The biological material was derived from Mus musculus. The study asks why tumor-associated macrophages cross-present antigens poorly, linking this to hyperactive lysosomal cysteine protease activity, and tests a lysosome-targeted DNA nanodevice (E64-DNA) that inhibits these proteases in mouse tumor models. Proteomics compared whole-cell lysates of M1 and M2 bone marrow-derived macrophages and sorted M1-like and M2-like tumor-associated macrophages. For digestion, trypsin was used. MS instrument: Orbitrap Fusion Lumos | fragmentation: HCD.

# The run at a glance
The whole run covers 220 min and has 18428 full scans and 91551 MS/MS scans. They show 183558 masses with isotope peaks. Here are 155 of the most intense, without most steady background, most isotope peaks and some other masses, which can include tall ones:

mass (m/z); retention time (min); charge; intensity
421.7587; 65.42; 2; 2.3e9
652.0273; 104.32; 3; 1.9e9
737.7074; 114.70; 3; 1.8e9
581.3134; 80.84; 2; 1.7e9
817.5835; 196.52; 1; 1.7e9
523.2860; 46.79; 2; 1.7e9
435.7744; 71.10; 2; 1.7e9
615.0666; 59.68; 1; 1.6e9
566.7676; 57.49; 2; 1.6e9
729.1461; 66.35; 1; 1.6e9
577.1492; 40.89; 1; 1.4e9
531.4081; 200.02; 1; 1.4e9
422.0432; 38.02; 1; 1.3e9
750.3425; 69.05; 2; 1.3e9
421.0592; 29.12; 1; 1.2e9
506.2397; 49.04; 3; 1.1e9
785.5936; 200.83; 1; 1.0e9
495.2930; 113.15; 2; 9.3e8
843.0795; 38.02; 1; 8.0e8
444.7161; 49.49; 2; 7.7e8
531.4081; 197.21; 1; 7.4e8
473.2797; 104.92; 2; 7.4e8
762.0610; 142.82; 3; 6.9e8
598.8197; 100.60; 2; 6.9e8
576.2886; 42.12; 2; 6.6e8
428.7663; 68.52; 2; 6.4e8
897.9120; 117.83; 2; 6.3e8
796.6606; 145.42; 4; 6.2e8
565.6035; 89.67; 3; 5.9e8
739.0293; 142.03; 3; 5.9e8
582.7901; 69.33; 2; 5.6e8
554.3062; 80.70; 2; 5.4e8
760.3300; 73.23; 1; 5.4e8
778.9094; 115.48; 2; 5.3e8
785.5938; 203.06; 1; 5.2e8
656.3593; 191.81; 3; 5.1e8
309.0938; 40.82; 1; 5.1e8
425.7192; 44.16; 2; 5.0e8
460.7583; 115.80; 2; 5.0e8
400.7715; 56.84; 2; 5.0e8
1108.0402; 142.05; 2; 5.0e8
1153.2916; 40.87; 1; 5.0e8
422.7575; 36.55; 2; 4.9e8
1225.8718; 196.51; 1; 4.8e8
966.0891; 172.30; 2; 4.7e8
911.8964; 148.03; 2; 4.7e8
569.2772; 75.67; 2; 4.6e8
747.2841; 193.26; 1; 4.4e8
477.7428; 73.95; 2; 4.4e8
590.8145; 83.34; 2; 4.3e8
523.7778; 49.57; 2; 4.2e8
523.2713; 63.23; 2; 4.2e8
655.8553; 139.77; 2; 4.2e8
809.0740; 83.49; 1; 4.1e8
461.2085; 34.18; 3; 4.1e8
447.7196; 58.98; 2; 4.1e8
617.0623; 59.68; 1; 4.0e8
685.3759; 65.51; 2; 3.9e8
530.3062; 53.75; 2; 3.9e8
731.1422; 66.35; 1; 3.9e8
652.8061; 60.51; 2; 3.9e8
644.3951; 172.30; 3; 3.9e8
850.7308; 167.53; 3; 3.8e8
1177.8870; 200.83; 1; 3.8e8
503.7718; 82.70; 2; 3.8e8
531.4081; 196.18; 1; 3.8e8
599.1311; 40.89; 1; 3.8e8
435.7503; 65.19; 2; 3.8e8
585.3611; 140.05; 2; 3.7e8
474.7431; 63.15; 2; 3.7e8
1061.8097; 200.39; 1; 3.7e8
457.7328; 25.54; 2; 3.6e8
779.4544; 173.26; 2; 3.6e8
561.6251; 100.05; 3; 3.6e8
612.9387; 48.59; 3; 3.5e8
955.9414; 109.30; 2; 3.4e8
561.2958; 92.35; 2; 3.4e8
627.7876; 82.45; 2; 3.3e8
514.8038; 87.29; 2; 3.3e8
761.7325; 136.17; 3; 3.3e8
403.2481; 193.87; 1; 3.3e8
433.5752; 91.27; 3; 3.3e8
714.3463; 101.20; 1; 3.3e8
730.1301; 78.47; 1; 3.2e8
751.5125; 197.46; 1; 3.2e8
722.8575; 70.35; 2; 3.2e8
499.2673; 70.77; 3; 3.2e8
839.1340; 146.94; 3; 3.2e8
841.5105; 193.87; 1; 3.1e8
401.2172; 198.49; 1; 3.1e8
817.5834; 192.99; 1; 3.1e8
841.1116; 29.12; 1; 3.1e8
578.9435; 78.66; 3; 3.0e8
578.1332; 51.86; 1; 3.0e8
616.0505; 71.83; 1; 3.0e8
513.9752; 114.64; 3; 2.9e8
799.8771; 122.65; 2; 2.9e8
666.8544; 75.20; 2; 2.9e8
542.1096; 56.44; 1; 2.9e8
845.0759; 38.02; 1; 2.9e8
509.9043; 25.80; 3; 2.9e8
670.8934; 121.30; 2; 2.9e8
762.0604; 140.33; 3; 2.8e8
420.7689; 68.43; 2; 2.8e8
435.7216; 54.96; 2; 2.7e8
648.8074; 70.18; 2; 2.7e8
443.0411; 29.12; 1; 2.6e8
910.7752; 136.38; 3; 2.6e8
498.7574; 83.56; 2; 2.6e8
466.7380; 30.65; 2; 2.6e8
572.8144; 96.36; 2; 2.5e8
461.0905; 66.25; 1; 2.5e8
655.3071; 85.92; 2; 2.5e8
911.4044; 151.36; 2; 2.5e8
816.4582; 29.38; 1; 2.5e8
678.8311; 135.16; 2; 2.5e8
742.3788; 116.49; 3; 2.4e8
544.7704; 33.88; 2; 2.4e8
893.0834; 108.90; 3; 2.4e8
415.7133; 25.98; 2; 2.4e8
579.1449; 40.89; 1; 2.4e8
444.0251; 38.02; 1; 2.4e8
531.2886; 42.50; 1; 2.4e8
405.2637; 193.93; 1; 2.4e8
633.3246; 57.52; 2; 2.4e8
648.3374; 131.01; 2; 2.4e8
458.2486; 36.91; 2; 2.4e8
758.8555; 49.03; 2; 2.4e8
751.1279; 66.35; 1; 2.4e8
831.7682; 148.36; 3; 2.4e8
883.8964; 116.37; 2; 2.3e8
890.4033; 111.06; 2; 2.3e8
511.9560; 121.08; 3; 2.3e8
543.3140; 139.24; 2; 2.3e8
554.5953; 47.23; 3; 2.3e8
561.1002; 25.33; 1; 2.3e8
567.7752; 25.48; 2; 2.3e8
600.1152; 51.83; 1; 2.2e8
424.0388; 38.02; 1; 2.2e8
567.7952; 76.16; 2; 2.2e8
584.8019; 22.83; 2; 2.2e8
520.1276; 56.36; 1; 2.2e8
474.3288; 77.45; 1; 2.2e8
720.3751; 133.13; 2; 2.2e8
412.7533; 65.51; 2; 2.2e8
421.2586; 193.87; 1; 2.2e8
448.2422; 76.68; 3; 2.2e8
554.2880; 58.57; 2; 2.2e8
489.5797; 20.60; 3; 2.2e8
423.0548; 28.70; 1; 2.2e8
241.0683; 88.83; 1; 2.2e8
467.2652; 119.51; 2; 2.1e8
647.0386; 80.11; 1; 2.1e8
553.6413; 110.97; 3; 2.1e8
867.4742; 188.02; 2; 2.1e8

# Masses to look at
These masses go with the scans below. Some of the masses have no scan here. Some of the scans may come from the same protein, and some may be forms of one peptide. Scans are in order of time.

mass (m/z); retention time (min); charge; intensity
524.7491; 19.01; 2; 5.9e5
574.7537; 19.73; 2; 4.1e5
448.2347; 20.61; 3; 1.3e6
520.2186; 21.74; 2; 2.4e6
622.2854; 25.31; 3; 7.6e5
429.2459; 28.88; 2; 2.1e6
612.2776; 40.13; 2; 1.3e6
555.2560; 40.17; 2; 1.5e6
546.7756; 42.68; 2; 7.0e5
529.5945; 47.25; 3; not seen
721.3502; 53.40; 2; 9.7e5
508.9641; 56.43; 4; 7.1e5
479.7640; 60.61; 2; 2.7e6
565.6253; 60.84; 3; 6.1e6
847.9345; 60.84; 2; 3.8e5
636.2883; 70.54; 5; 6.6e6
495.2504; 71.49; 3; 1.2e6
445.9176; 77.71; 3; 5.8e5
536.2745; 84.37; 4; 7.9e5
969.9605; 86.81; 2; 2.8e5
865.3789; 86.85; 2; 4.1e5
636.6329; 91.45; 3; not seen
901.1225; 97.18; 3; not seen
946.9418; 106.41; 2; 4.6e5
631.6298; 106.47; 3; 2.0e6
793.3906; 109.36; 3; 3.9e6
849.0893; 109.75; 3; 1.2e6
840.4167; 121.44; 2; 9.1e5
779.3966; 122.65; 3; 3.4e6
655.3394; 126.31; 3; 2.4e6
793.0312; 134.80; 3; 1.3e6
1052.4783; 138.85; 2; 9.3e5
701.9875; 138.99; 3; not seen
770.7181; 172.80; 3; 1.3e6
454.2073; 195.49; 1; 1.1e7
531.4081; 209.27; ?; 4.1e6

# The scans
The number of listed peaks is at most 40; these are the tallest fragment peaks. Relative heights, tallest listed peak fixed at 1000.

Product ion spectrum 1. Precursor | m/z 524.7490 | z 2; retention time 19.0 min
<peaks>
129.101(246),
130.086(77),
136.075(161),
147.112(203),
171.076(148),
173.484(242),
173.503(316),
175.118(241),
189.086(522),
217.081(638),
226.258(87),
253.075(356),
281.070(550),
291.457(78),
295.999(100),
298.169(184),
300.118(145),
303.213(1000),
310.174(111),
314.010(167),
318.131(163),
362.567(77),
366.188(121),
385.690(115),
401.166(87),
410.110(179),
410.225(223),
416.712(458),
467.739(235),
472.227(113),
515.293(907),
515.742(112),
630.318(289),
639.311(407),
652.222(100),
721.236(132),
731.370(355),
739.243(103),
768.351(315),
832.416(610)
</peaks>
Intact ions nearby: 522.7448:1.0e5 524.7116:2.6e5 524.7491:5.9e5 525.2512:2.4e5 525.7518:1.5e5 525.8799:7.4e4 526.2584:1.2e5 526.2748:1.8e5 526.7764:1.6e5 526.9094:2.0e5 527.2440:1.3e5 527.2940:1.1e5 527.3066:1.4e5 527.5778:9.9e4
Sequence: no reliable match

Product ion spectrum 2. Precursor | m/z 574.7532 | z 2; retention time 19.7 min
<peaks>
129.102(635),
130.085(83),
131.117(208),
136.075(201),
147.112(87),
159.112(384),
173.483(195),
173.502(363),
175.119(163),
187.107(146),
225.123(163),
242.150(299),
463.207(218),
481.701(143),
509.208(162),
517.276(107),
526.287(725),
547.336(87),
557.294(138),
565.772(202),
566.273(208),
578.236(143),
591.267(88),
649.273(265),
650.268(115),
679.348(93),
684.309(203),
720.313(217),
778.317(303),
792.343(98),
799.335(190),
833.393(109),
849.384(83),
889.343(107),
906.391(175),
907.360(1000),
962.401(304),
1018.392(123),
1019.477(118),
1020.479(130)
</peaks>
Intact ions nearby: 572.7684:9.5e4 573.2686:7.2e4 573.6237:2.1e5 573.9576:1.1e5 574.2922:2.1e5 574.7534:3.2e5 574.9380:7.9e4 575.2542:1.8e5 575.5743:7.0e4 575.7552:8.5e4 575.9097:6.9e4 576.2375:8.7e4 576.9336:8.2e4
Sequence: LQEEADQC[Carbamidomethyl]R
Assignment confidence: 99%
Protein: FYVE and coiled-coil domain-containing protein 1 (Fyco1, Q8VDC1)
Interpreted peaks: 175.119 y1, 225.123 b2-17, 242.150 b2, 463.207 y3, 509.208 y8-18^2, 578.236 y4, 649.273 y5, 778.317 y6, 889.343 y7-18, 907.360 y7, 1018.392 y8-17

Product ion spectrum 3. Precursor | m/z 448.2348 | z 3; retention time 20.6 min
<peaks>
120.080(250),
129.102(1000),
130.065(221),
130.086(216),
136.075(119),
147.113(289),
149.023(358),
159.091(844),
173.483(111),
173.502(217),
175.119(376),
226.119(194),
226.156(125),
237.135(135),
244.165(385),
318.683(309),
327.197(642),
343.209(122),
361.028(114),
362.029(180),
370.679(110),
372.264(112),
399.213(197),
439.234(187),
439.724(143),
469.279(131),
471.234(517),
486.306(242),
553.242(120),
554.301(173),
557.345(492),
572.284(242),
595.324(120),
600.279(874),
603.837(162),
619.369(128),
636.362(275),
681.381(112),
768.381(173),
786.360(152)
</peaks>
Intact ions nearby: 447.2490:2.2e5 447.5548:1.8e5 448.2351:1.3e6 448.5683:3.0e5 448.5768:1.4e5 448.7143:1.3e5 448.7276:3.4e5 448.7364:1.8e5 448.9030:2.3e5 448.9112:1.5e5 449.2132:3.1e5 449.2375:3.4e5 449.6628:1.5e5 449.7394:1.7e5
Sequence: NRAEEWANKPK
Assignment confidence: 99%
Protein: Probable E3 ubiquitin-protein ligase IRF2BPL (Irf2bpl, Q8K3X4)
Interpreted peaks: 129.102 y1-18, 130.086 y1-17, 147.113 y1, 159.091 imm. W, 226.156 y2-18, 244.165 y2, 372.264 y3, 469.279 y4-17, 471.234 b4, 486.306 y4, 557.345 y5, 572.284 a5, 600.279 b5, 786.360 b6

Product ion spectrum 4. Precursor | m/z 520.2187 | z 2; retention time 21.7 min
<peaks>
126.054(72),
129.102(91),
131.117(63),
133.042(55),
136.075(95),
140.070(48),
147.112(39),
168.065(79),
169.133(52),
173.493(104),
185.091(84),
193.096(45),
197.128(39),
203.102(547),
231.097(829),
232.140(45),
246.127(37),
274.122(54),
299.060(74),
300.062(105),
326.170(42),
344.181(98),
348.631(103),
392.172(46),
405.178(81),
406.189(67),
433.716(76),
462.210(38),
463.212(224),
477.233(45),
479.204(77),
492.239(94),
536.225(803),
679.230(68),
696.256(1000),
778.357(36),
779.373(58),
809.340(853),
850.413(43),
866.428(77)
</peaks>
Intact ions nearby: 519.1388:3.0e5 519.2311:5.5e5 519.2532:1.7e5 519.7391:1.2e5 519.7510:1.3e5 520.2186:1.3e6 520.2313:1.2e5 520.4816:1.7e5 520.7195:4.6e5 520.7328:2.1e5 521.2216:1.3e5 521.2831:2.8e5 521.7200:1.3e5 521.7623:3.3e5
Sequence: TELC[Carbamidomethyl]GSC[Carbamidomethyl]GR
Assignment confidence: 99%
Protein: TRAF-type zinc finger domain-containing protein 1 (Trafd1, Q3UDK1)
Interpreted peaks: 133.042 imm. C(cam), 203.102 a2, 231.097 b2, 232.140 y2, 246.127 internal LC[Carbamidomethyl]-28, 274.122 internal LC[Carbamidomethyl], 326.170 b3-18, 344.181 b3, 348.631 y6^2, 392.172 y3, 405.178 y7^2, 479.204 y4, 536.225 y5, 679.230 y6-17, 696.256 y6, 809.340 y7

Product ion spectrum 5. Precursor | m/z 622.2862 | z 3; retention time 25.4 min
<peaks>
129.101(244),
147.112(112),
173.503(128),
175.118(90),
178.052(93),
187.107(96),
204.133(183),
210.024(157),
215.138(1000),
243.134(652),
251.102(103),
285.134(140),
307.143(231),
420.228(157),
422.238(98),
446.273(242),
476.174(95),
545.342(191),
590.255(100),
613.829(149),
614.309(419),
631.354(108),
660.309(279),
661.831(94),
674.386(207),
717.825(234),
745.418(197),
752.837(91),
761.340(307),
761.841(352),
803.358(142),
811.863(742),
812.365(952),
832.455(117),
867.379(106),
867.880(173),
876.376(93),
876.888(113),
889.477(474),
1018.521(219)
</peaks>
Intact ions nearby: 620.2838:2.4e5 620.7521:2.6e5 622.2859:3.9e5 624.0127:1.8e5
Sequence: LETSDGDEEGSAEVNKGK
Assignment confidence: 99%
Protein: Transient receptor potential cation channel subfamily V member 2 (Trpv2, Q9WTR1)
Interpreted peaks: 129.101 y1-18, 147.112 y1, 187.107 y2-17, 204.133 y2, 215.138 a2, 243.134 b2, 446.273 y4, 545.342 y5, 660.309 y13^2, 674.386 y6, 717.825 y14^2, 745.418 y7, 761.340 y15^2, 761.841 y15^2 isotope, 803.358 y16-17^2, 811.863 y16^2, 812.365 y16^2 isotope, 832.455 y8, 867.379 y17-18^2, 867.880 y17-17^2, 876.376 y17^2, 889.477 y9, 1018.521 y10

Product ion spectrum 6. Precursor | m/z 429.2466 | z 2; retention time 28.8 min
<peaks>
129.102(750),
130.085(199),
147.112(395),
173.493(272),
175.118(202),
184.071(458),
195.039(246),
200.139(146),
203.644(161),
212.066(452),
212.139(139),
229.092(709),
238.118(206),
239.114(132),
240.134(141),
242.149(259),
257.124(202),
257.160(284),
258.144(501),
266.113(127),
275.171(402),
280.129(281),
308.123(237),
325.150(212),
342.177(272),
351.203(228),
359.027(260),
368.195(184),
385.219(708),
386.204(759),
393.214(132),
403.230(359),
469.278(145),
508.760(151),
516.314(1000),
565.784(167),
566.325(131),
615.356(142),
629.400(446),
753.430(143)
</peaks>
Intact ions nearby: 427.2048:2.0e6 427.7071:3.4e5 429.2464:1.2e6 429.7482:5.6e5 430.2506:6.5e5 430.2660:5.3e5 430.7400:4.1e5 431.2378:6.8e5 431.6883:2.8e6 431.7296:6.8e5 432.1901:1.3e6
Sequence: NNLIQQK
Assignment confidence: 99%
Protein: Muscleblind-like protein 1 (Mbnl1, Q9JKP5) (or a close relative)
Interpreted peaks: 129.102 y1-18, 130.085 y1-17, 147.112 y1, 212.066 b2-17, 229.092 b2, 242.149 internal IQ, 257.124 internal QQ, 257.160 y2-18, 258.144 y2-17, 275.171 y2, 325.150 b3-17, 342.177 b3, 385.219 y3-18, 386.204 y3-17, 403.230 y3, 469.278 internal NLIQ, 516.314 y4, 629.400 y5

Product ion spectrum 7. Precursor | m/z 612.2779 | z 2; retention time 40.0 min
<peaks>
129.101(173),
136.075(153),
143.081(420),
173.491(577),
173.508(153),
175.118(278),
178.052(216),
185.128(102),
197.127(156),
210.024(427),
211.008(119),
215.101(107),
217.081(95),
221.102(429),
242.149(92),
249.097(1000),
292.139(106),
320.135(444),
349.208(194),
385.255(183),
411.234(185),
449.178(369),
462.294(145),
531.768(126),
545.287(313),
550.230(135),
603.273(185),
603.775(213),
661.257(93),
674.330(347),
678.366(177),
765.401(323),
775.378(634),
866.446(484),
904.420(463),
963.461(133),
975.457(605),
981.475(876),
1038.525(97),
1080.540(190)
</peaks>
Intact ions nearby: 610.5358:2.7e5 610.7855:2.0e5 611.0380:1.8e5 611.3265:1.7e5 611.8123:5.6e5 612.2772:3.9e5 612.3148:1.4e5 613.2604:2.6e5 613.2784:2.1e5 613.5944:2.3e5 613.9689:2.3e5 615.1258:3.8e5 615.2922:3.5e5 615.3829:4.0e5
Sequence: [Gln->pyro-Glu]-QHAETEC[Carbamidomethyl]PLR
Assignment confidence: 99%
Protein: TRAF-type zinc finger domain-containing protein 1 (Trafd1, Q3UDK1)
Interpreted peaks: 175.118 y1, 221.102 a2, 249.097 b2, 292.139 a3, 320.135 b3, 385.255 y3, 449.178 b4, 545.287 y4, 550.230 b5, 603.273 parent-18^2, 603.775 parent-18^2 isotope, 661.257 b6-18, 674.330 y5, 775.378 y6, 904.420 y7, 975.457 y8

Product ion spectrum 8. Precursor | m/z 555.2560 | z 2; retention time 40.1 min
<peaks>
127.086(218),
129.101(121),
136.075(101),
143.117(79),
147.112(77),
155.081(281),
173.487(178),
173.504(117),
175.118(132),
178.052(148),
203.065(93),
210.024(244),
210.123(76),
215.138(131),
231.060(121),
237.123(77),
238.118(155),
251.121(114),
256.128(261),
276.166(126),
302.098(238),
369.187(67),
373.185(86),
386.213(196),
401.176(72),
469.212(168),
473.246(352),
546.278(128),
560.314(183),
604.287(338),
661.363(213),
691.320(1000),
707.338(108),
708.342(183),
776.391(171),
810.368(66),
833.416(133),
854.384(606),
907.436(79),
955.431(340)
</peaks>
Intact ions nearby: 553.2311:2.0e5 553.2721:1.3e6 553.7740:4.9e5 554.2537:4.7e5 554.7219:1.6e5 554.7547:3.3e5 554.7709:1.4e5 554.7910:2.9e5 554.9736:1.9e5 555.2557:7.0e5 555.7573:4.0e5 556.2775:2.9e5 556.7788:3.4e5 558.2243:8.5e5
Sequence: GPTYSMSPNR
Assignment confidence: 99%
Protein: TRAF-type zinc finger domain-containing protein 1 (Trafd1, Q3UDK1)
Interpreted peaks: 127.086 a2, 136.075 imm. Y, 155.081 b2, 175.118 y1, 238.118 b3-18, 256.128 b3, 369.187 y3-17, 386.213 y3, 401.176 b4-18, 469.212 y8-18^2, 473.246 y4, 604.287 y5, 691.320 y6, 854.384 y7, 955.431 y8

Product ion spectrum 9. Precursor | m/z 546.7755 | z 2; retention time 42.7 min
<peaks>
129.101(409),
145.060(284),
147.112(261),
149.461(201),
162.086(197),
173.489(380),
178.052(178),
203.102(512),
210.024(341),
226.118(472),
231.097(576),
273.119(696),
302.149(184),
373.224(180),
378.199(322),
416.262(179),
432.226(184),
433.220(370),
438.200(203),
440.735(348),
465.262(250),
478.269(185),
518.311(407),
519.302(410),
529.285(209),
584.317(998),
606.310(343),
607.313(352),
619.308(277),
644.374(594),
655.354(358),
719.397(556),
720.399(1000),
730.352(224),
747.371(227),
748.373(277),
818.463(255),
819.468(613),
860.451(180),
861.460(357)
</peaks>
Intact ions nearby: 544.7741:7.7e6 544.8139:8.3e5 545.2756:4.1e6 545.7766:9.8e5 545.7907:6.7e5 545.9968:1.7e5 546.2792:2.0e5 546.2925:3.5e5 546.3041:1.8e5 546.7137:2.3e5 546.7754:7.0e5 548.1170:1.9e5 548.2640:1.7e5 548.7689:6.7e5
Sequence: [Gln->pyro-Glu]-QTPQAPQSPR
Assignment confidence: 90%
Protein: Nucleoprotein TPR (Tpr, F6ZDS4)
Interpreted peaks: 432.226 y8-17^2, 438.200 b4, 440.735 y8^2, 584.317 y5, 655.354 y6
Another precursor seems to contribute: SGQVLEVSGSK, 2+, precursor 545.79. Ions: 145.060 b2, 147.112 y1, 273.119 b3, 378.199 y4, 606.310 y6, 719.397 y7, 818.463 y8

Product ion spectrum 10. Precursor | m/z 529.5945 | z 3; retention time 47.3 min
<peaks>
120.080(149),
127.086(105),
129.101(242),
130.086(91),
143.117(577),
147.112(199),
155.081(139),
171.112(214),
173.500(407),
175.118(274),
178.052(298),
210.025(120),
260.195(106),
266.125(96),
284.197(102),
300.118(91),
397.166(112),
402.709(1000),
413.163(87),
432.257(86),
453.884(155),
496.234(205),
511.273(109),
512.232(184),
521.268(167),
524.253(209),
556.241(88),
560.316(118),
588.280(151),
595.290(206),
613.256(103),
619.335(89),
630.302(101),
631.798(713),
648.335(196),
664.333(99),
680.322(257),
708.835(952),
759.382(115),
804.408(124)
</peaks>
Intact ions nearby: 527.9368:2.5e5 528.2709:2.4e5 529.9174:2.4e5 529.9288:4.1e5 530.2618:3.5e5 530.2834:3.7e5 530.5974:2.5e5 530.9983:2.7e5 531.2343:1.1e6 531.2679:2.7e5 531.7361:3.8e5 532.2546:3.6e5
Sequence: GLGPSQQDPNRFDR
Assignment confidence: 99%
Protein: Transient receptor potential cation channel subfamily V member 2 (Trpv2, Q9WTR1)
Interpreted peaks: 120.080 imm. F, 127.086 internal GP-28, 143.117 a2, 155.081 internal GP, 171.112 b2, 175.118 y1, 402.709 y6^2, 453.884 y11^3, 524.253 y8^2, 588.280 y9^2, 630.302 internal PNRFD, 631.798 y10^2, 680.322 y11^2, 708.835 y12^2, 804.408 y6

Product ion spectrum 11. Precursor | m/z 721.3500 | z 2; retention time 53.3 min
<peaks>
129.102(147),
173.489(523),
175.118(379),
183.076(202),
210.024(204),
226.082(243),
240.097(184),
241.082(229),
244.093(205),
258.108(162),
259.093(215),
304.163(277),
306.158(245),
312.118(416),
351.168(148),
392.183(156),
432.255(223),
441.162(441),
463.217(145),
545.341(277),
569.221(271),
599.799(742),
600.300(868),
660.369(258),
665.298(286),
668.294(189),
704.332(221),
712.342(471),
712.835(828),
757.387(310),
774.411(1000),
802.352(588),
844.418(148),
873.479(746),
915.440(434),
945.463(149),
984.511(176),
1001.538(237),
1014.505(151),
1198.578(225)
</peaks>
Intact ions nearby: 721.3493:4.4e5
Sequence: [Gln->pyro-Glu]-QAEEQVNDLKER
Assignment confidence: 99%
Protein: Nucleoprotein TPR (Tpr, F6ZDS4)
Interpreted peaks: 175.118 y1, 183.076 b2, 240.097 internal EQ-18, 241.082 internal EE-18, 258.108 internal EQ, 259.093 internal EE, 304.163 y2, 312.118 b3, 432.255 y3, 441.162 b4, 545.341 y4, 569.221 b5, 660.369 y5, 668.294 b6, 712.342 parent-18^2, 712.835 parent-17^2, 757.387 y6-17, 774.411 y6, 873.479 y7, 984.511 y8-17, 1001.538 y8

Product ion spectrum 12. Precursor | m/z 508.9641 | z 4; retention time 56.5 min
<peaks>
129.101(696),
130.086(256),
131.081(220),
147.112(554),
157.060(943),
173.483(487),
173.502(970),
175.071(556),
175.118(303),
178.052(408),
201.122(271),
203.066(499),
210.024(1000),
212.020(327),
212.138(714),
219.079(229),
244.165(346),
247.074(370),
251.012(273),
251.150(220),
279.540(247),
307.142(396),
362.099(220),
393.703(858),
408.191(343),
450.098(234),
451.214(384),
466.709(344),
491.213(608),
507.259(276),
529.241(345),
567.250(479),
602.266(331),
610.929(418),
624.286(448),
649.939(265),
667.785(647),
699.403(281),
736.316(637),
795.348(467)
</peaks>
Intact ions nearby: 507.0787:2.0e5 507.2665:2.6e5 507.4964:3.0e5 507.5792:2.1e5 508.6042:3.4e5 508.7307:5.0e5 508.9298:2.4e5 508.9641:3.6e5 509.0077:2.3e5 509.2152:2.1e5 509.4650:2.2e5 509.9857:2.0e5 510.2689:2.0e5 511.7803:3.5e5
Sequence: SDMDIHMAAEHC[Carbamidomethyl]QVTC[Carbamidomethyl]K
Assignment confidence: 99%
Protein: TRAF-type zinc finger domain-containing protein 1 (Trafd1, Q3UDK1)
Interpreted peaks: 129.101 y1-18, 130.086 y1-17, 147.112 y1, 175.071 a2, 203.066 b2, 307.142 y2, 362.099 internal DMD, 408.191 y3, 466.709 y7^2, 491.213 y12^3, 507.259 y4, 567.250 y14^3, 602.266 y10^2, 610.929 y15^3, 667.785 y11^2, 736.316 y12^2, 795.348 y6

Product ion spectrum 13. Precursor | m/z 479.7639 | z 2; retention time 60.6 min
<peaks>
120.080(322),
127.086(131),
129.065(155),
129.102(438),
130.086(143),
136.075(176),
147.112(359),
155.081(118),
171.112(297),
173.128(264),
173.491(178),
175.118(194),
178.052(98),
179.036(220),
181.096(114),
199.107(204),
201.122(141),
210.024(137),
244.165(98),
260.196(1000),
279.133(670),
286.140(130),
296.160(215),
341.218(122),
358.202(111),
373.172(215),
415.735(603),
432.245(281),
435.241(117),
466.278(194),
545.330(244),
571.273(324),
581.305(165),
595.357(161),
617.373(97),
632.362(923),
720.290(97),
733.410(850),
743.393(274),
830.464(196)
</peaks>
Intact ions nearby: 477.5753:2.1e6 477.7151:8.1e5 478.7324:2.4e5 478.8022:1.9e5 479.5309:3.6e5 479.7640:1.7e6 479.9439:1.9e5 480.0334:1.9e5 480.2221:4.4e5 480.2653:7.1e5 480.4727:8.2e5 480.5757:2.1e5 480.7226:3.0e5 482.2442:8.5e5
Sequence: AGPTSLGDIK
Assignment confidence: 99%
Protein: TRAF-type zinc finger domain-containing protein 1 (Trafd1, Q3UDK1)
Interpreted peaks: 127.086 internal GP-28, 129.065 b2, 129.102 y1-18, 130.086 y1-17, 147.112 y1, 155.081 internal GP, 171.112 internal LG, 173.128 internal SL-28, 181.096 internal PT-18, 199.107 internal PT, 201.122 internal SL, 260.196 y2, 286.140 internal PTS, 373.172 internal SLGD, 415.735 y8^2, 432.245 y4, 435.241 y9-18^2, 545.330 y5, 571.273 internal PTSLGD, 632.362 y6, 733.410 y7, 830.464 y8

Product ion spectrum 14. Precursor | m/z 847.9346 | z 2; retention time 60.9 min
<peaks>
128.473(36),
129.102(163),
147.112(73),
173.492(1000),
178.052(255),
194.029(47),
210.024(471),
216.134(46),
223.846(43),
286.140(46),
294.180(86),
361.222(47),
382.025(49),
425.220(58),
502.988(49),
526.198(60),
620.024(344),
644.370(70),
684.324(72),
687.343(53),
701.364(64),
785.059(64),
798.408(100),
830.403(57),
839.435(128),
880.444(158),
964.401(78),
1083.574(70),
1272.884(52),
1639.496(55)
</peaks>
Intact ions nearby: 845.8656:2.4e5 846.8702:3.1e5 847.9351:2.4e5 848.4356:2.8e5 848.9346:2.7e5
Sequence: VSKNEEKPVQMMFK
Assignment confidence: 99%
Protein: Serpin B6 (Serpinb6, Q60854)
Interpreted peaks: 129.102 y1-18, 147.112 y1, 294.180 y2, 425.220 y3, 684.324 y5, 687.343 b6, 798.408 y13^2, 839.435 parent-17^2, 880.444 y7

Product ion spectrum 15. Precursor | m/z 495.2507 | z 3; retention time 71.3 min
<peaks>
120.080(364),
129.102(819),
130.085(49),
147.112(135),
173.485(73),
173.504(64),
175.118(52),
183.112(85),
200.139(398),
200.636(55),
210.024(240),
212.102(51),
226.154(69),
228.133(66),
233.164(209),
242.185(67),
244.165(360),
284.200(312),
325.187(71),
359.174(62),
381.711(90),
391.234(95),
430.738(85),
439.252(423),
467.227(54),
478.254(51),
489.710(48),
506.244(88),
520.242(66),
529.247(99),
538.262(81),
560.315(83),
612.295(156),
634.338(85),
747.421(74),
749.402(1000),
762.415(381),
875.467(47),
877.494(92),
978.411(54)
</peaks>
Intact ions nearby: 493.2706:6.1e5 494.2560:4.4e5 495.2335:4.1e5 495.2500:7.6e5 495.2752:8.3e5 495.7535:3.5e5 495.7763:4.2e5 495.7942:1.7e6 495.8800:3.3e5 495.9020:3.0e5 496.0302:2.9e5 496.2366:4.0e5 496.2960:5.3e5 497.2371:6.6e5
Sequence: FLGGDMEHTHLVK
Assignment confidence: 60%
Alternative assignments: anything else (40%)
Protein: Protein Red (Ik, Q9Z1M8), if the peptide is right
Interpreted peaks: 120.080 imm. F, 129.102 y1-18, 130.085 y1-17, 147.112 y1, 233.164 a2, 612.295 y11^2

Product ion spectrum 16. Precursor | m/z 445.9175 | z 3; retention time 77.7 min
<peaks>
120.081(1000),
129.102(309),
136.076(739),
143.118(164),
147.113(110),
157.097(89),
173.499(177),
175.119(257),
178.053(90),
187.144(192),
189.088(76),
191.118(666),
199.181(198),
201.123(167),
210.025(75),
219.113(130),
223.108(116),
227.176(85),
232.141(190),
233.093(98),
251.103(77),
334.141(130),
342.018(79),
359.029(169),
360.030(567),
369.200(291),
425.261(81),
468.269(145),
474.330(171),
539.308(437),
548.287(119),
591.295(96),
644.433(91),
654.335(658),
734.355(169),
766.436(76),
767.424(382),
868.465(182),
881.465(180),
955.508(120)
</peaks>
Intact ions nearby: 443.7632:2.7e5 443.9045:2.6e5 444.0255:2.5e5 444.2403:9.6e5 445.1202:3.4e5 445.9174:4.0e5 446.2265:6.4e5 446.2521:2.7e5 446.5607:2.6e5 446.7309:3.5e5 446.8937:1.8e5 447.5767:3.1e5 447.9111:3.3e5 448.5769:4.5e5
Sequence: LLVEN[Deamidated]GANVHIR
Assignment confidence: 55%
Alternative assignments: LLVENGAN[Deamidated]VHIR (15%); anything else (30%)
Same sequence; the site is what is uncertain.
Protein: Transient receptor potential cation channel subfamily V member 2 (Trpv2, Q9WTR1), if the peptide is right
Interpreted peaks (first sequence): 175.119 y1, 199.181 a2, 227.176 b2, 425.261 y3, 766.436 y7, 881.465 y8

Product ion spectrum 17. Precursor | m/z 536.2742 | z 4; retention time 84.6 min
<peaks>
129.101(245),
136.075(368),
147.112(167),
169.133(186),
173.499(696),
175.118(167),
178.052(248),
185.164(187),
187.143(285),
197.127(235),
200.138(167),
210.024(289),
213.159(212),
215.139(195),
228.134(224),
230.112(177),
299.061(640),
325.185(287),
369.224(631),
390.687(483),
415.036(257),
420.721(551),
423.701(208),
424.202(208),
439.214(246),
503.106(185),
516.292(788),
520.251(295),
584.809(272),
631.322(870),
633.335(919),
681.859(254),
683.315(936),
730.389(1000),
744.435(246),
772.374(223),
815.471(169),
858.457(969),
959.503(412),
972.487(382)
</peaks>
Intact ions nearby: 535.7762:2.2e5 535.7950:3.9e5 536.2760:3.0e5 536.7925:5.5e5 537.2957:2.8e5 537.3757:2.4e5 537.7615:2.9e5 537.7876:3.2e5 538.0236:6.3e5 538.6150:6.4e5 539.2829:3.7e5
Sequence: SRFEYPPPPVSLGSSSHAAR
Assignment confidence: 90%
Protein: Probable E3 ubiquitin-protein ligase IRF2BPL (Irf2bpl, Q8K3X4)
Interpreted peaks: 136.075 imm. Y, 175.118 y1, 390.687 b6^2, 439.214 b7^2, 520.251 b4, 584.809 y12^2, 633.335 y13^2, 681.859 y14^2, 683.315 b5, 730.389 y15^2, 772.374 y8, 972.487 y10

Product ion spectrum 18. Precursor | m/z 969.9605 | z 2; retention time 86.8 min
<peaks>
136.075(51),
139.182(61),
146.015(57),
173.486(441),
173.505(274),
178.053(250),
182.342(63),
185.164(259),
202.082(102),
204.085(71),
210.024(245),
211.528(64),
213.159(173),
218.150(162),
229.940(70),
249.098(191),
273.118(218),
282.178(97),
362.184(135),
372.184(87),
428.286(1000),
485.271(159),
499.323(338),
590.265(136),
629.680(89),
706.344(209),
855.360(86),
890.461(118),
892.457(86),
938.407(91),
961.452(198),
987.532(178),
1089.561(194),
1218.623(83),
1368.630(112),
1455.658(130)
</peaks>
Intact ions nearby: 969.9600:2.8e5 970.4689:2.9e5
Sequence: [Gln->pyro-Glu]-QHLNNMEAQLASQSTQR
Assignment confidence: 90%
Protein: Nucleoprotein TPR (Tpr, F6ZDS4)
Interpreted peaks: 249.098 b2, 362.184 b3, 590.265 b5, 706.344 y6, 890.461 y8, 961.452 parent-17^2, 1089.561 y10, 1218.623 y11

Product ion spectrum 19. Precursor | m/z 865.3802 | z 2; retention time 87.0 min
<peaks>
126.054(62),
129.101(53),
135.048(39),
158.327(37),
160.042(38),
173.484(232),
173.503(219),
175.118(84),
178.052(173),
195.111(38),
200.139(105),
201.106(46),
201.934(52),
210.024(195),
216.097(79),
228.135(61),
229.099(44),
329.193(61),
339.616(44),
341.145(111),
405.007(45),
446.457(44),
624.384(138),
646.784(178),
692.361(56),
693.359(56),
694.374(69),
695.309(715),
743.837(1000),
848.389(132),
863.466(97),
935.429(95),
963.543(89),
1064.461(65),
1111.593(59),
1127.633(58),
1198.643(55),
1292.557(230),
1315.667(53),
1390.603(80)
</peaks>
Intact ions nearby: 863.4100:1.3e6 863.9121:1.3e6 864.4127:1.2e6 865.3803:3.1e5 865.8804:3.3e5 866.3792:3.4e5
Sequence: NEPPPMESPFQGEDR
Assignment confidence: 99%
Protein: Transient receptor potential cation channel subfamily V member 2 (Trpv2, Q9WTR1)
Interpreted peaks: 175.118 y1, 195.111 internal PP, 201.106 internal PM-28, 216.097 a2, 229.099 internal PM, 341.145 b3, 646.784 y11^2, 695.309 y12^2, 743.837 y13^2, 848.389 y7, 935.429 y8, 1064.461 y9, 1292.557 y11

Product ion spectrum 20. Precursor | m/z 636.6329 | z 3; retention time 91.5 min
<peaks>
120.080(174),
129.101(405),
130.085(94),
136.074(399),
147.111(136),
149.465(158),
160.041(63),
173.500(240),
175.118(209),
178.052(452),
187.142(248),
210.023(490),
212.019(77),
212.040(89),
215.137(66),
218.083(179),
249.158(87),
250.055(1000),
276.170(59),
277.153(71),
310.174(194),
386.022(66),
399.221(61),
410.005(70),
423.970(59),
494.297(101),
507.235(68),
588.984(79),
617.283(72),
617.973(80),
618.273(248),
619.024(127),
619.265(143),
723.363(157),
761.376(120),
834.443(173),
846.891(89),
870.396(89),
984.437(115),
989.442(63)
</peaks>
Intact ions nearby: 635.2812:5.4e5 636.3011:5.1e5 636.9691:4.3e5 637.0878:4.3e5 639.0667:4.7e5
Sequence: FKLEENYNM[Oxidation]NDALYK
Assignment confidence: 99%
Protein: Serpin B6 (Serpinb6, Q60854)
Interpreted peaks: 120.080 imm. F, 129.101 y1-18, 130.085 y1-17, 136.074 imm. Y, 147.111 y1, 276.170 b2, 310.174 y2, 494.297 y4, 723.363 y6, 761.376 b6, 870.396 y7, 984.437 y8

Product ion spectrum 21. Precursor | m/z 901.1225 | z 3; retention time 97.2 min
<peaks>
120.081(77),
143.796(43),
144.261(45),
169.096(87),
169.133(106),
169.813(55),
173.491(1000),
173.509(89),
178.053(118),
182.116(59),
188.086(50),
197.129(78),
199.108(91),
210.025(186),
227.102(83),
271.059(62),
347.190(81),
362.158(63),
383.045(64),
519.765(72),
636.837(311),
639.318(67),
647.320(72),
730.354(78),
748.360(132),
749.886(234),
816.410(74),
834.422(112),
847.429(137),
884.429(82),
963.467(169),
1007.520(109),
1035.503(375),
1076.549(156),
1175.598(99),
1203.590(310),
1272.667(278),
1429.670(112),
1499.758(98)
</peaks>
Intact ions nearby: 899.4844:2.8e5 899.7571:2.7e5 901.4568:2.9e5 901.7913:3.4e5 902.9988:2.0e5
Sequence: RSSTSQTVSTPAPEPVIDSTEAIEAK
Assignment confidence: 90%
Protein: Nucleoprotein TPR (Tpr, F6ZDS4)
Interpreted peaks: 169.096 internal PA, 169.133 internal PV-28, 197.129 internal PV, 199.108 internal TP, 227.102 internal PE, 347.190 y3, 636.837 y12^2, 647.320 b6, 730.354 b7-18, 748.360 b7, 749.886 y14^2, 847.429 b8, 963.467 y9, 1035.503 b10, 1076.549 y10, 1175.598 y11, 1203.590 b12, 1272.667 y12, 1429.670 b14

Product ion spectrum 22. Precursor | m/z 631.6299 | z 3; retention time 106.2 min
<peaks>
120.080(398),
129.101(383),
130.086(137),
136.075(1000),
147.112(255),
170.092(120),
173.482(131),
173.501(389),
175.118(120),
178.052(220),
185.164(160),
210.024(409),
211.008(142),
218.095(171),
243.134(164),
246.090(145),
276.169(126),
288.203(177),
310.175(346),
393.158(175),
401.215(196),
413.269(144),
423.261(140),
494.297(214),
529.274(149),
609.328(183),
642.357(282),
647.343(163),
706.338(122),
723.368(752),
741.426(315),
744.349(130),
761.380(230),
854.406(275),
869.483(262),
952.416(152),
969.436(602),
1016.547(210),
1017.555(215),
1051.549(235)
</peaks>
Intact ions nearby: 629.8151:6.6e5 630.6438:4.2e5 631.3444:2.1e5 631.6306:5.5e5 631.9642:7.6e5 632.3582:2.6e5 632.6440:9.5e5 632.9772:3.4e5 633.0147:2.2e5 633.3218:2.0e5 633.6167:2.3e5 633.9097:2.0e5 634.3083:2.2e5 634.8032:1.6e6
Compared with scan 20, the neutral mass is about 15.01 Da lighter. Shared peaks include scan 20's b2, b6, y1, y2, y4 and y6. Moved by the same mass: scan 20's y8 to 969.436.
Sequence: FKLEENYN[Deamidated]MNDALYK
Assignment confidence: 99%
Protein: Serpin B6 (Serpinb6, Q60854)
Interpreted peaks: 120.080 imm. F, 129.101 y1-18, 130.086 y1-17, 136.075 imm. Y, 147.112 y1, 218.095 internal MN-28, 243.134 internal LE, 246.090 internal MN, 276.169 b2, 310.175 y2, 423.261 y3, 494.297 y4, 609.328 y5, 647.343 b5, 706.338 y6-17, 723.368 y6, 744.349 b6-17, 761.380 b6, 854.406 y7, 952.416 y8-17, 969.436 y8

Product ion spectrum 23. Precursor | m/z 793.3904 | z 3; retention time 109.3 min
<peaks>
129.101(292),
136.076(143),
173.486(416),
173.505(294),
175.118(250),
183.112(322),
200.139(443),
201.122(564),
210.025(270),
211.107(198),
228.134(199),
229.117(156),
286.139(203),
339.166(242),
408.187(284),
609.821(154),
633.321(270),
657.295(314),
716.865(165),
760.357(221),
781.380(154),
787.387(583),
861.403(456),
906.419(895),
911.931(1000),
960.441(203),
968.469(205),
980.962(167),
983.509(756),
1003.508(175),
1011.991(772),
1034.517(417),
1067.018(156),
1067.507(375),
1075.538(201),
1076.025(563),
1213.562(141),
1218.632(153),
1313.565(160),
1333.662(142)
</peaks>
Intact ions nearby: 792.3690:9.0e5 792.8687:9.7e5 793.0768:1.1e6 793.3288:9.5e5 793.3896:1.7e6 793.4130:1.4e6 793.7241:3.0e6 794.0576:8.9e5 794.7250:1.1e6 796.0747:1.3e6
Sequence: unidentified

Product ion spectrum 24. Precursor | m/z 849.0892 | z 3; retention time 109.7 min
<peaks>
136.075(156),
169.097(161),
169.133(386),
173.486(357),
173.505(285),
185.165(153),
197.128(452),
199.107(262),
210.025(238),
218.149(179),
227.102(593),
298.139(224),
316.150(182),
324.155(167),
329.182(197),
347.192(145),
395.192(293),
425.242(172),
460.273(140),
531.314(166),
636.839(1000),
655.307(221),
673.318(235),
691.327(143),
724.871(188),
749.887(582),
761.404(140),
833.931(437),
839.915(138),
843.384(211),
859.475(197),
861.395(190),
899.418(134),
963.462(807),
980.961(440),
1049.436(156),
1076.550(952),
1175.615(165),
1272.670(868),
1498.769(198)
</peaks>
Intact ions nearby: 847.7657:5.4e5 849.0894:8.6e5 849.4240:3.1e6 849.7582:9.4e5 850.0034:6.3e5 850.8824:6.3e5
Compared with scan 21, this peptide measures about 156.10 Da lighter. The peaks in common include scan 21's y3, y9, y10, y11, y12, y12^2 and y14^2. Moved by the same mass: scan 21's b8 to 691.327 (b7 here).
Sequence: SSTSQTVSTPAPEPVIDSTEAIEAK
Assignment confidence: 99%
Protein: Nucleoprotein TPR (Tpr, F6ZDS4)
Interpreted peaks: 169.097 internal PA, 169.133 internal PV-28, 197.128 internal PV, 199.107 internal TP, 218.149 y2, 227.102 internal PE, 298.139 internal APE, 316.150 internal IDS, 324.155 internal PEP, 329.182 y3-18, 347.192 y3, 395.192 internal PAPE, 425.242 internal PVID, 460.273 y4, 531.314 y5, 636.839 y12^2, 673.318 b7-18, 691.327 b7, 749.887 y14^2, 761.404 y7, 833.931 y16^2, 861.395 b9-18, 963.462 y9, 1076.550 y10, 1175.615 y11, 1272.670 y12, 1498.769 y14

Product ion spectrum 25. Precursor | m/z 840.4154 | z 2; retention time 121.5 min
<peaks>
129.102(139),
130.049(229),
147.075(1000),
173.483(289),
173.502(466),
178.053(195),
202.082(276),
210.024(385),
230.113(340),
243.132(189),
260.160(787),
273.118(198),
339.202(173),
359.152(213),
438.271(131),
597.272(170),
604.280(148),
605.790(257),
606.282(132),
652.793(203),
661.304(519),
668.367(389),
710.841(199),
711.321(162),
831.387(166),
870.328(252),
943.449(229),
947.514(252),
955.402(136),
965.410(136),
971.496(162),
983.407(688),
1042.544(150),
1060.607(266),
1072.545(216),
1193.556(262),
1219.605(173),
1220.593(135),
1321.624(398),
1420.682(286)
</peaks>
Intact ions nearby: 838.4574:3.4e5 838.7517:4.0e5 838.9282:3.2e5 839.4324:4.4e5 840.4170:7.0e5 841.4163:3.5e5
Sequence: NSASEEDHLPLQVLQ
Assignment confidence: 99%
Protein: Transient receptor potential cation channel subfamily V member 2 (Trpv2, Q9WTR1)
Interpreted peaks: 130.049 y1-17, 147.075 y1, 202.082 b2, 243.132 y2-17, 260.160 y2, 273.118 b3, 339.202 internal PLQ, 438.271 internal PLQV, 597.272 b11^2, 652.793 b12-17^2, 661.304 b12^2, 710.841 b13^2, 870.328 b8, 965.410 b9-18, 983.407 b9, 1193.556 b11, 1321.624 b12, 1420.682 b13

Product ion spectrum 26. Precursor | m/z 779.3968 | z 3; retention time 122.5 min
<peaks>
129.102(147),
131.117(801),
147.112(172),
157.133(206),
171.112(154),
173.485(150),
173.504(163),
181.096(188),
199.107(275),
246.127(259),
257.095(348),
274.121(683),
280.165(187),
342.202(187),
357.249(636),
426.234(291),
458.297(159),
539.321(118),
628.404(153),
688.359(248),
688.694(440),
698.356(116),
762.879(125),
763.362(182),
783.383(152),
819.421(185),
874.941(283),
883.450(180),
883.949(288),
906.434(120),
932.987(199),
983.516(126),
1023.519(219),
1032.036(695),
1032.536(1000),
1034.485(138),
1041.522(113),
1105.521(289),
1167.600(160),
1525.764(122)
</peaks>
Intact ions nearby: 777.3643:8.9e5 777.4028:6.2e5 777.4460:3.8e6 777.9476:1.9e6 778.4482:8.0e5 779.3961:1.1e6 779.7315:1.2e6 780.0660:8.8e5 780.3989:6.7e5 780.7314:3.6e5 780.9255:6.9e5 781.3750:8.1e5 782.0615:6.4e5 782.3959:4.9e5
Sequence: LC[Carbamidomethyl]PTVQLEDIC[Carbamidomethyl]NHQGLTPLK
Assignment confidence: 99%
Protein: Transient receptor potential cation channel subfamily V member 2 (Trpv2, Q9WTR1)
Interpreted peaks: 129.102 y1-18, 147.112 y1, 171.112 internal GL, 181.096 internal PT-18, 199.107 internal PT, 246.127 a2, 274.121 b2, 357.249 y3, 426.234 internal PTVQ, 458.297 y4, 539.321 internal PTVQL, 628.404 y6, 688.359 y18^3, 688.694 y18^3 isotope, 698.356 y12^2, 762.879 y13^2, 819.421 y14^2, 874.941 y15-17^2, 883.450 y15^2, 883.949 y15^2 isotope, 932.987 y16^2, 983.516 y17^2, 1023.519 y18-17^2, 1032.036 y18^2, 1032.536 y18^2 isotope, 1167.600 y10

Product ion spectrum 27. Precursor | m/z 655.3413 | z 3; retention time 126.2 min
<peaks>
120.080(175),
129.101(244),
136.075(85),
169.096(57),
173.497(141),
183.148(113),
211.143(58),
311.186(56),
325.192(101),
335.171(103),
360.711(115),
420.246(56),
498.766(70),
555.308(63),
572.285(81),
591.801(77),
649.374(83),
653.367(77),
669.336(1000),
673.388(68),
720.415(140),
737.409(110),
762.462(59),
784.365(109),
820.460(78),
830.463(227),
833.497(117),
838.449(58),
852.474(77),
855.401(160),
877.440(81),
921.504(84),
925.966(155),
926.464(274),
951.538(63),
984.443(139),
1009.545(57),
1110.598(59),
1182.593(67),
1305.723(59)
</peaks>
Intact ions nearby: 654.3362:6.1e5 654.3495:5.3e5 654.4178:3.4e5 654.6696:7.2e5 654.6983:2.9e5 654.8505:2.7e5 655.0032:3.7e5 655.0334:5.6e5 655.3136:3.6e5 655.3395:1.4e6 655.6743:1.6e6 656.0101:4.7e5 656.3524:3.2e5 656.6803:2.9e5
Sequence: LPGRPLQAFEADPFYSR
Assignment confidence: 98%
Protein: TRAF-type zinc finger domain-containing protein 1 (Trafd1, Q3UDK1)
Interpreted peaks: 120.080 imm. F, 136.075 imm. Y, 183.148 a2, 211.143 b2, 335.171 y5^2, 555.308 b10^2, 572.285 y4, 649.374 internal PGRPLQ, 669.336 y5, 762.462 b7, 784.365 y6, 833.497 b8, 855.401 y7, 877.440 y15^2, 925.966 y16^2, 926.464 y16^2 isotope, 984.443 y8
Another precursor seems to contribute: DQPAFTPSGILTPHALGSR, 3+, precursor 655.68. Ions: 737.409 y7, 838.449 y8, 951.538 y9, 1305.723 y13

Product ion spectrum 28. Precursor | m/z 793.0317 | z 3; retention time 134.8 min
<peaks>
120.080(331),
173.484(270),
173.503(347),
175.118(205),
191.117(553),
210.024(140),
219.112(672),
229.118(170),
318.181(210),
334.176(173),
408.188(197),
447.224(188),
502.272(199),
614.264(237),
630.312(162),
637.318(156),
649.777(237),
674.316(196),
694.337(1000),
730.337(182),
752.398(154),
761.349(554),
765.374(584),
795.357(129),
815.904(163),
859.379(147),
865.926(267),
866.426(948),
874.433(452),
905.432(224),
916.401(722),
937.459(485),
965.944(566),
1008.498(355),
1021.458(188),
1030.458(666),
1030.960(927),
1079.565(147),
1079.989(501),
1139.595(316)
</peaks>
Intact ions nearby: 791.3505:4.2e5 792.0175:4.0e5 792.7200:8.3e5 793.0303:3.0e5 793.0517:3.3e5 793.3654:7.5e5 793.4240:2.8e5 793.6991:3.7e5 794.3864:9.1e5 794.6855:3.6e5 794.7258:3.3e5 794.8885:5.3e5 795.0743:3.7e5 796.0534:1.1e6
Sequence: AFVEVNEEGTEAAAATAGMMTVR with a sodium ion in place of a proton (+21.982 Da) (unlocalised)
Assignment confidence: 90%
Protein: Serpin B6 (Serpinb6, Q60854)
Interpreted peaks: 120.080 imm. F, 175.118 y1, 191.117 a2, 219.112 b2, 229.118 internal VE, 318.181 b3, 447.224 b4, 637.318 y5, 694.337 y6, 730.337 y15^2, 765.374 y7, 859.379 y17^2, 866.426 y8, 916.401 y18^2, 937.459 y9, 965.944 y19^2, 1008.498 y10, 1021.458 y20-18^2, 1030.458 y20^2, 1030.960 y20^2 isotope, 1079.989 y21^2

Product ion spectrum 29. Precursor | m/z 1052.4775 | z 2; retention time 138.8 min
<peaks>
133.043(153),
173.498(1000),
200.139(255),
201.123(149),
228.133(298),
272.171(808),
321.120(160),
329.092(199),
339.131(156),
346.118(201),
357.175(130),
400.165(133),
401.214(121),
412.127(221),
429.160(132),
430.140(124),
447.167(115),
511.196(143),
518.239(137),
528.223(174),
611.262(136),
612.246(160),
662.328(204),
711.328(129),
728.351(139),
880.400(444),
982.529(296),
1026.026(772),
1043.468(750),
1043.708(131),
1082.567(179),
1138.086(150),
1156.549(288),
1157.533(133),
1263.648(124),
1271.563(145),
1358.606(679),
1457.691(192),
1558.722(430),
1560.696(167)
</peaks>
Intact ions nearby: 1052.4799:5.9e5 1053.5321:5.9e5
Sequence: QGC[Carbamidomethyl]TVTVSDLYSMNFEPR
Assignment confidence: 99%
Protein: Ribosyldihydronicotinamide dehydrogenase [quinone] (Nqo2, Q9JI75)
Interpreted peaks: 133.043 imm. C(cam), 201.123 internal TV, 272.171 y2, 329.092 b3-17, 346.118 b3, 401.214 y3, 429.160 b4-18, 430.140 b4-17, 447.167 b4, 528.223 b5-18, 662.328 y5, 880.400 y7, 1043.468 y8, 1156.549 y9, 1271.563 y10, 1358.606 y11, 1457.691 y12, 1558.722 y13

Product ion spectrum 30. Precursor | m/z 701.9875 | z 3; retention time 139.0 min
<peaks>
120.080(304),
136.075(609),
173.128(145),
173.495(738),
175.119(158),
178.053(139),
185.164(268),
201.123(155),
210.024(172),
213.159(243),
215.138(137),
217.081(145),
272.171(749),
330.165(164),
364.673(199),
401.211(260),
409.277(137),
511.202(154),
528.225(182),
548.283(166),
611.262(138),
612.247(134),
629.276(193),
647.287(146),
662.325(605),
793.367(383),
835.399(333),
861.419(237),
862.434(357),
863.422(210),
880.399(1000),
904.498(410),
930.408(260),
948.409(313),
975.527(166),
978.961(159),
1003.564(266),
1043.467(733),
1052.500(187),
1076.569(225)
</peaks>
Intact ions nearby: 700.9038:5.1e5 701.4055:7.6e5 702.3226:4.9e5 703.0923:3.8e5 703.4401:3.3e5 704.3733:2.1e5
Same neutral mass as scan 29, at another charge and at about the same time. The peaks in common include scan 29's y2, y3, y5, y7 and y8.
Sequence: QGC[Carbamidomethyl]TVTVSDLYSMNFEPR
Assignment confidence: 99%
Protein: Ribosyldihydronicotinamide dehydrogenase [quinone] (Nqo2, Q9JI75)
Interpreted peaks: 120.080 imm. F, 136.075 imm. Y, 173.128 internal TV-28, 175.119 y1, 201.123 internal TV, 272.171 y2, 401.211 y3, 528.225 b5-18, 548.283 y4, 629.276 b6-18, 647.287 b6, 662.325 y5, 793.367 y6, 880.399 y7, 948.409 b9, 1043.467 y8

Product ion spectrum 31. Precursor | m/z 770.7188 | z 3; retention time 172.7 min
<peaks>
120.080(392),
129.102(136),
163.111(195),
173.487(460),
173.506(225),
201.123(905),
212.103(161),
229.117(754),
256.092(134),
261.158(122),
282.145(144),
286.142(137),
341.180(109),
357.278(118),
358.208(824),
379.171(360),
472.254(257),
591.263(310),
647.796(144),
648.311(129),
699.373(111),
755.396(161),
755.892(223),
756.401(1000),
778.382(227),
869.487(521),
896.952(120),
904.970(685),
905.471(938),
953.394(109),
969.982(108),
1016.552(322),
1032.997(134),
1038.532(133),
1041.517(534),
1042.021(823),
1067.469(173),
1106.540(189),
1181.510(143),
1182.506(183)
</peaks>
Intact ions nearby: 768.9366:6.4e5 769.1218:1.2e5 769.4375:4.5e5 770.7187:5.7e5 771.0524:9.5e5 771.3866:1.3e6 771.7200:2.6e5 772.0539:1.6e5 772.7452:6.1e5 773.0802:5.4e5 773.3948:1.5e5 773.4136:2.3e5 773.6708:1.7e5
Sequence: not identified

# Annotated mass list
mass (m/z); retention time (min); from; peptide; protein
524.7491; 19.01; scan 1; not assigned; -
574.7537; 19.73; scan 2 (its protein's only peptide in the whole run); LQEEADQC[Carbamidomethyl]R; Fyco1 (rests on one peptide)
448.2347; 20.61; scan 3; NRAEEWANKPK; Irf2bpl
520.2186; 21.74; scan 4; TELC[Carbamidomethyl]GSC[Carbamidomethyl]GR; Trafd1
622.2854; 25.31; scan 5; LETSDGDEEGSAEVNKGK; Trpv2
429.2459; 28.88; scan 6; NNLIQQK; Mbnl1 (or a close relative)
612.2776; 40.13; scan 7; [Gln->pyro-Glu]-QHAETEC[Carbamidomethyl]PLR; Trafd1
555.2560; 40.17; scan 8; GPTYSMSPNR; Trafd1
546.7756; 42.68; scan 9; [Gln->pyro-Glu]-QTPQAPQSPR; Tpr
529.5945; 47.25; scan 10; GLGPSQQDPNRFDR; Trpv2
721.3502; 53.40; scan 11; [Gln->pyro-Glu]-QAEEQVNDLKER; Tpr
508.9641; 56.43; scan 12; SDMDIHMAAEHC[Carbamidomethyl]QVTC[Carbamidomethyl]K; Trafd1
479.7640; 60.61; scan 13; AGPTSLGDIK; Trafd1
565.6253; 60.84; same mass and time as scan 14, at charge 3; VSKNEEKPVQMMFK; Serpinb6
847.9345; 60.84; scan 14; VSKNEEKPVQMMFK; Serpinb6
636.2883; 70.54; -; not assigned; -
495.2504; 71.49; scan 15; FLGGDMEHTHLVK (uncertain); Ik, if the peptide is right
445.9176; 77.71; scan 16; LLVEN[Deamidated]GANVHIR (uncertain); Trpv2, if the peptide is right
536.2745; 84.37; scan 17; SRFEYPPPPVSLGSSSHAAR; Irf2bpl
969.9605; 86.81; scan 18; [Gln->pyro-Glu]-QHLNNMEAQLASQSTQR; Tpr
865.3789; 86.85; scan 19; NEPPPMESPFQGEDR; Trpv2
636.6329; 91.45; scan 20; FKLEENYNM[Oxidation]NDALYK; Serpinb6
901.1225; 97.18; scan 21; RSSTSQTVSTPAPEPVIDSTEAIEAK; Tpr
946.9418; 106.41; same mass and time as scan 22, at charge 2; FKLEENYN[Deamidated]MNDALYK; Serpinb6
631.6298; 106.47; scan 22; FKLEENYN[Deamidated]MNDALYK; Serpinb6
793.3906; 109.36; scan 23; not assigned; -
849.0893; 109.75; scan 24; SSTSQTVSTPAPEPVIDSTEAIEAK; Tpr
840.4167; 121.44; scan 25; NSASEEDHLPLQVLQ; Trpv2
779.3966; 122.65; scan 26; LC[Carbamidomethyl]PTVQLEDIC[Carbamidomethyl]NHQGLTPLK; Trpv2
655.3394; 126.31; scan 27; LPGRPLQAFEADPFYSR; Trafd1
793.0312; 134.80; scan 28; AFVEVNEEGTEAAAATAGMMTVR with a sodium ion in place of a proton (+21.982 Da); the site is not settled; Serpinb6
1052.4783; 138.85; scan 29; QGC[Carbamidomethyl]TVTVSDLYSMNFEPR; Nqo2
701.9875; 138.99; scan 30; QGC[Carbamidomethyl]TVTVSDLYSMNFEPR; Nqo2
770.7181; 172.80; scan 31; not assigned; -
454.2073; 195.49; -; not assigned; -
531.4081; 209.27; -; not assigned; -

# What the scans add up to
- Scans 3 and 17: 2 peptides of Probable E3 ubiquitin-protein ligase IRF2BPL (Irf2bpl, Q8K3X4). These scans cover residues 149-168 and 342-352 of its 775 residues.
- Scans 4, 7, 8, 12, 13 and 27: 6 peptides of TRAF-type zinc finger domain-containing protein 1 (Trafd1, Q3UDK1). These scans cover residues 49-65, 77-86, 113-121, 181-197, 274-283 and 444-453 of its 580 residues.
- Scans 5, 10, 19, 25 and 26: 5 peptides of Transient receptor potential cation channel subfamily V member 2 (Trpv2, Q9WTR1). These scans cover residues 12-44, 59-72, 276-295 and 740-754 of its 756 residues. Scan 16 may belong here too.
- Scans 9, 11, 18, 21 and 24: 5 peptides of Nucleoprotein TPR (Tpr, F6ZDS4). These scans cover residues 718-743, 980-996, 1017-1028 and 2134-2143 of its 2431 residues.
- Scans 14, 20, 22 and 28: 3 peptides of Serpin B6 (Serpinb6, Q60854). These scans cover residues 191-204, 276-290 and 321-343 of its 378 residues.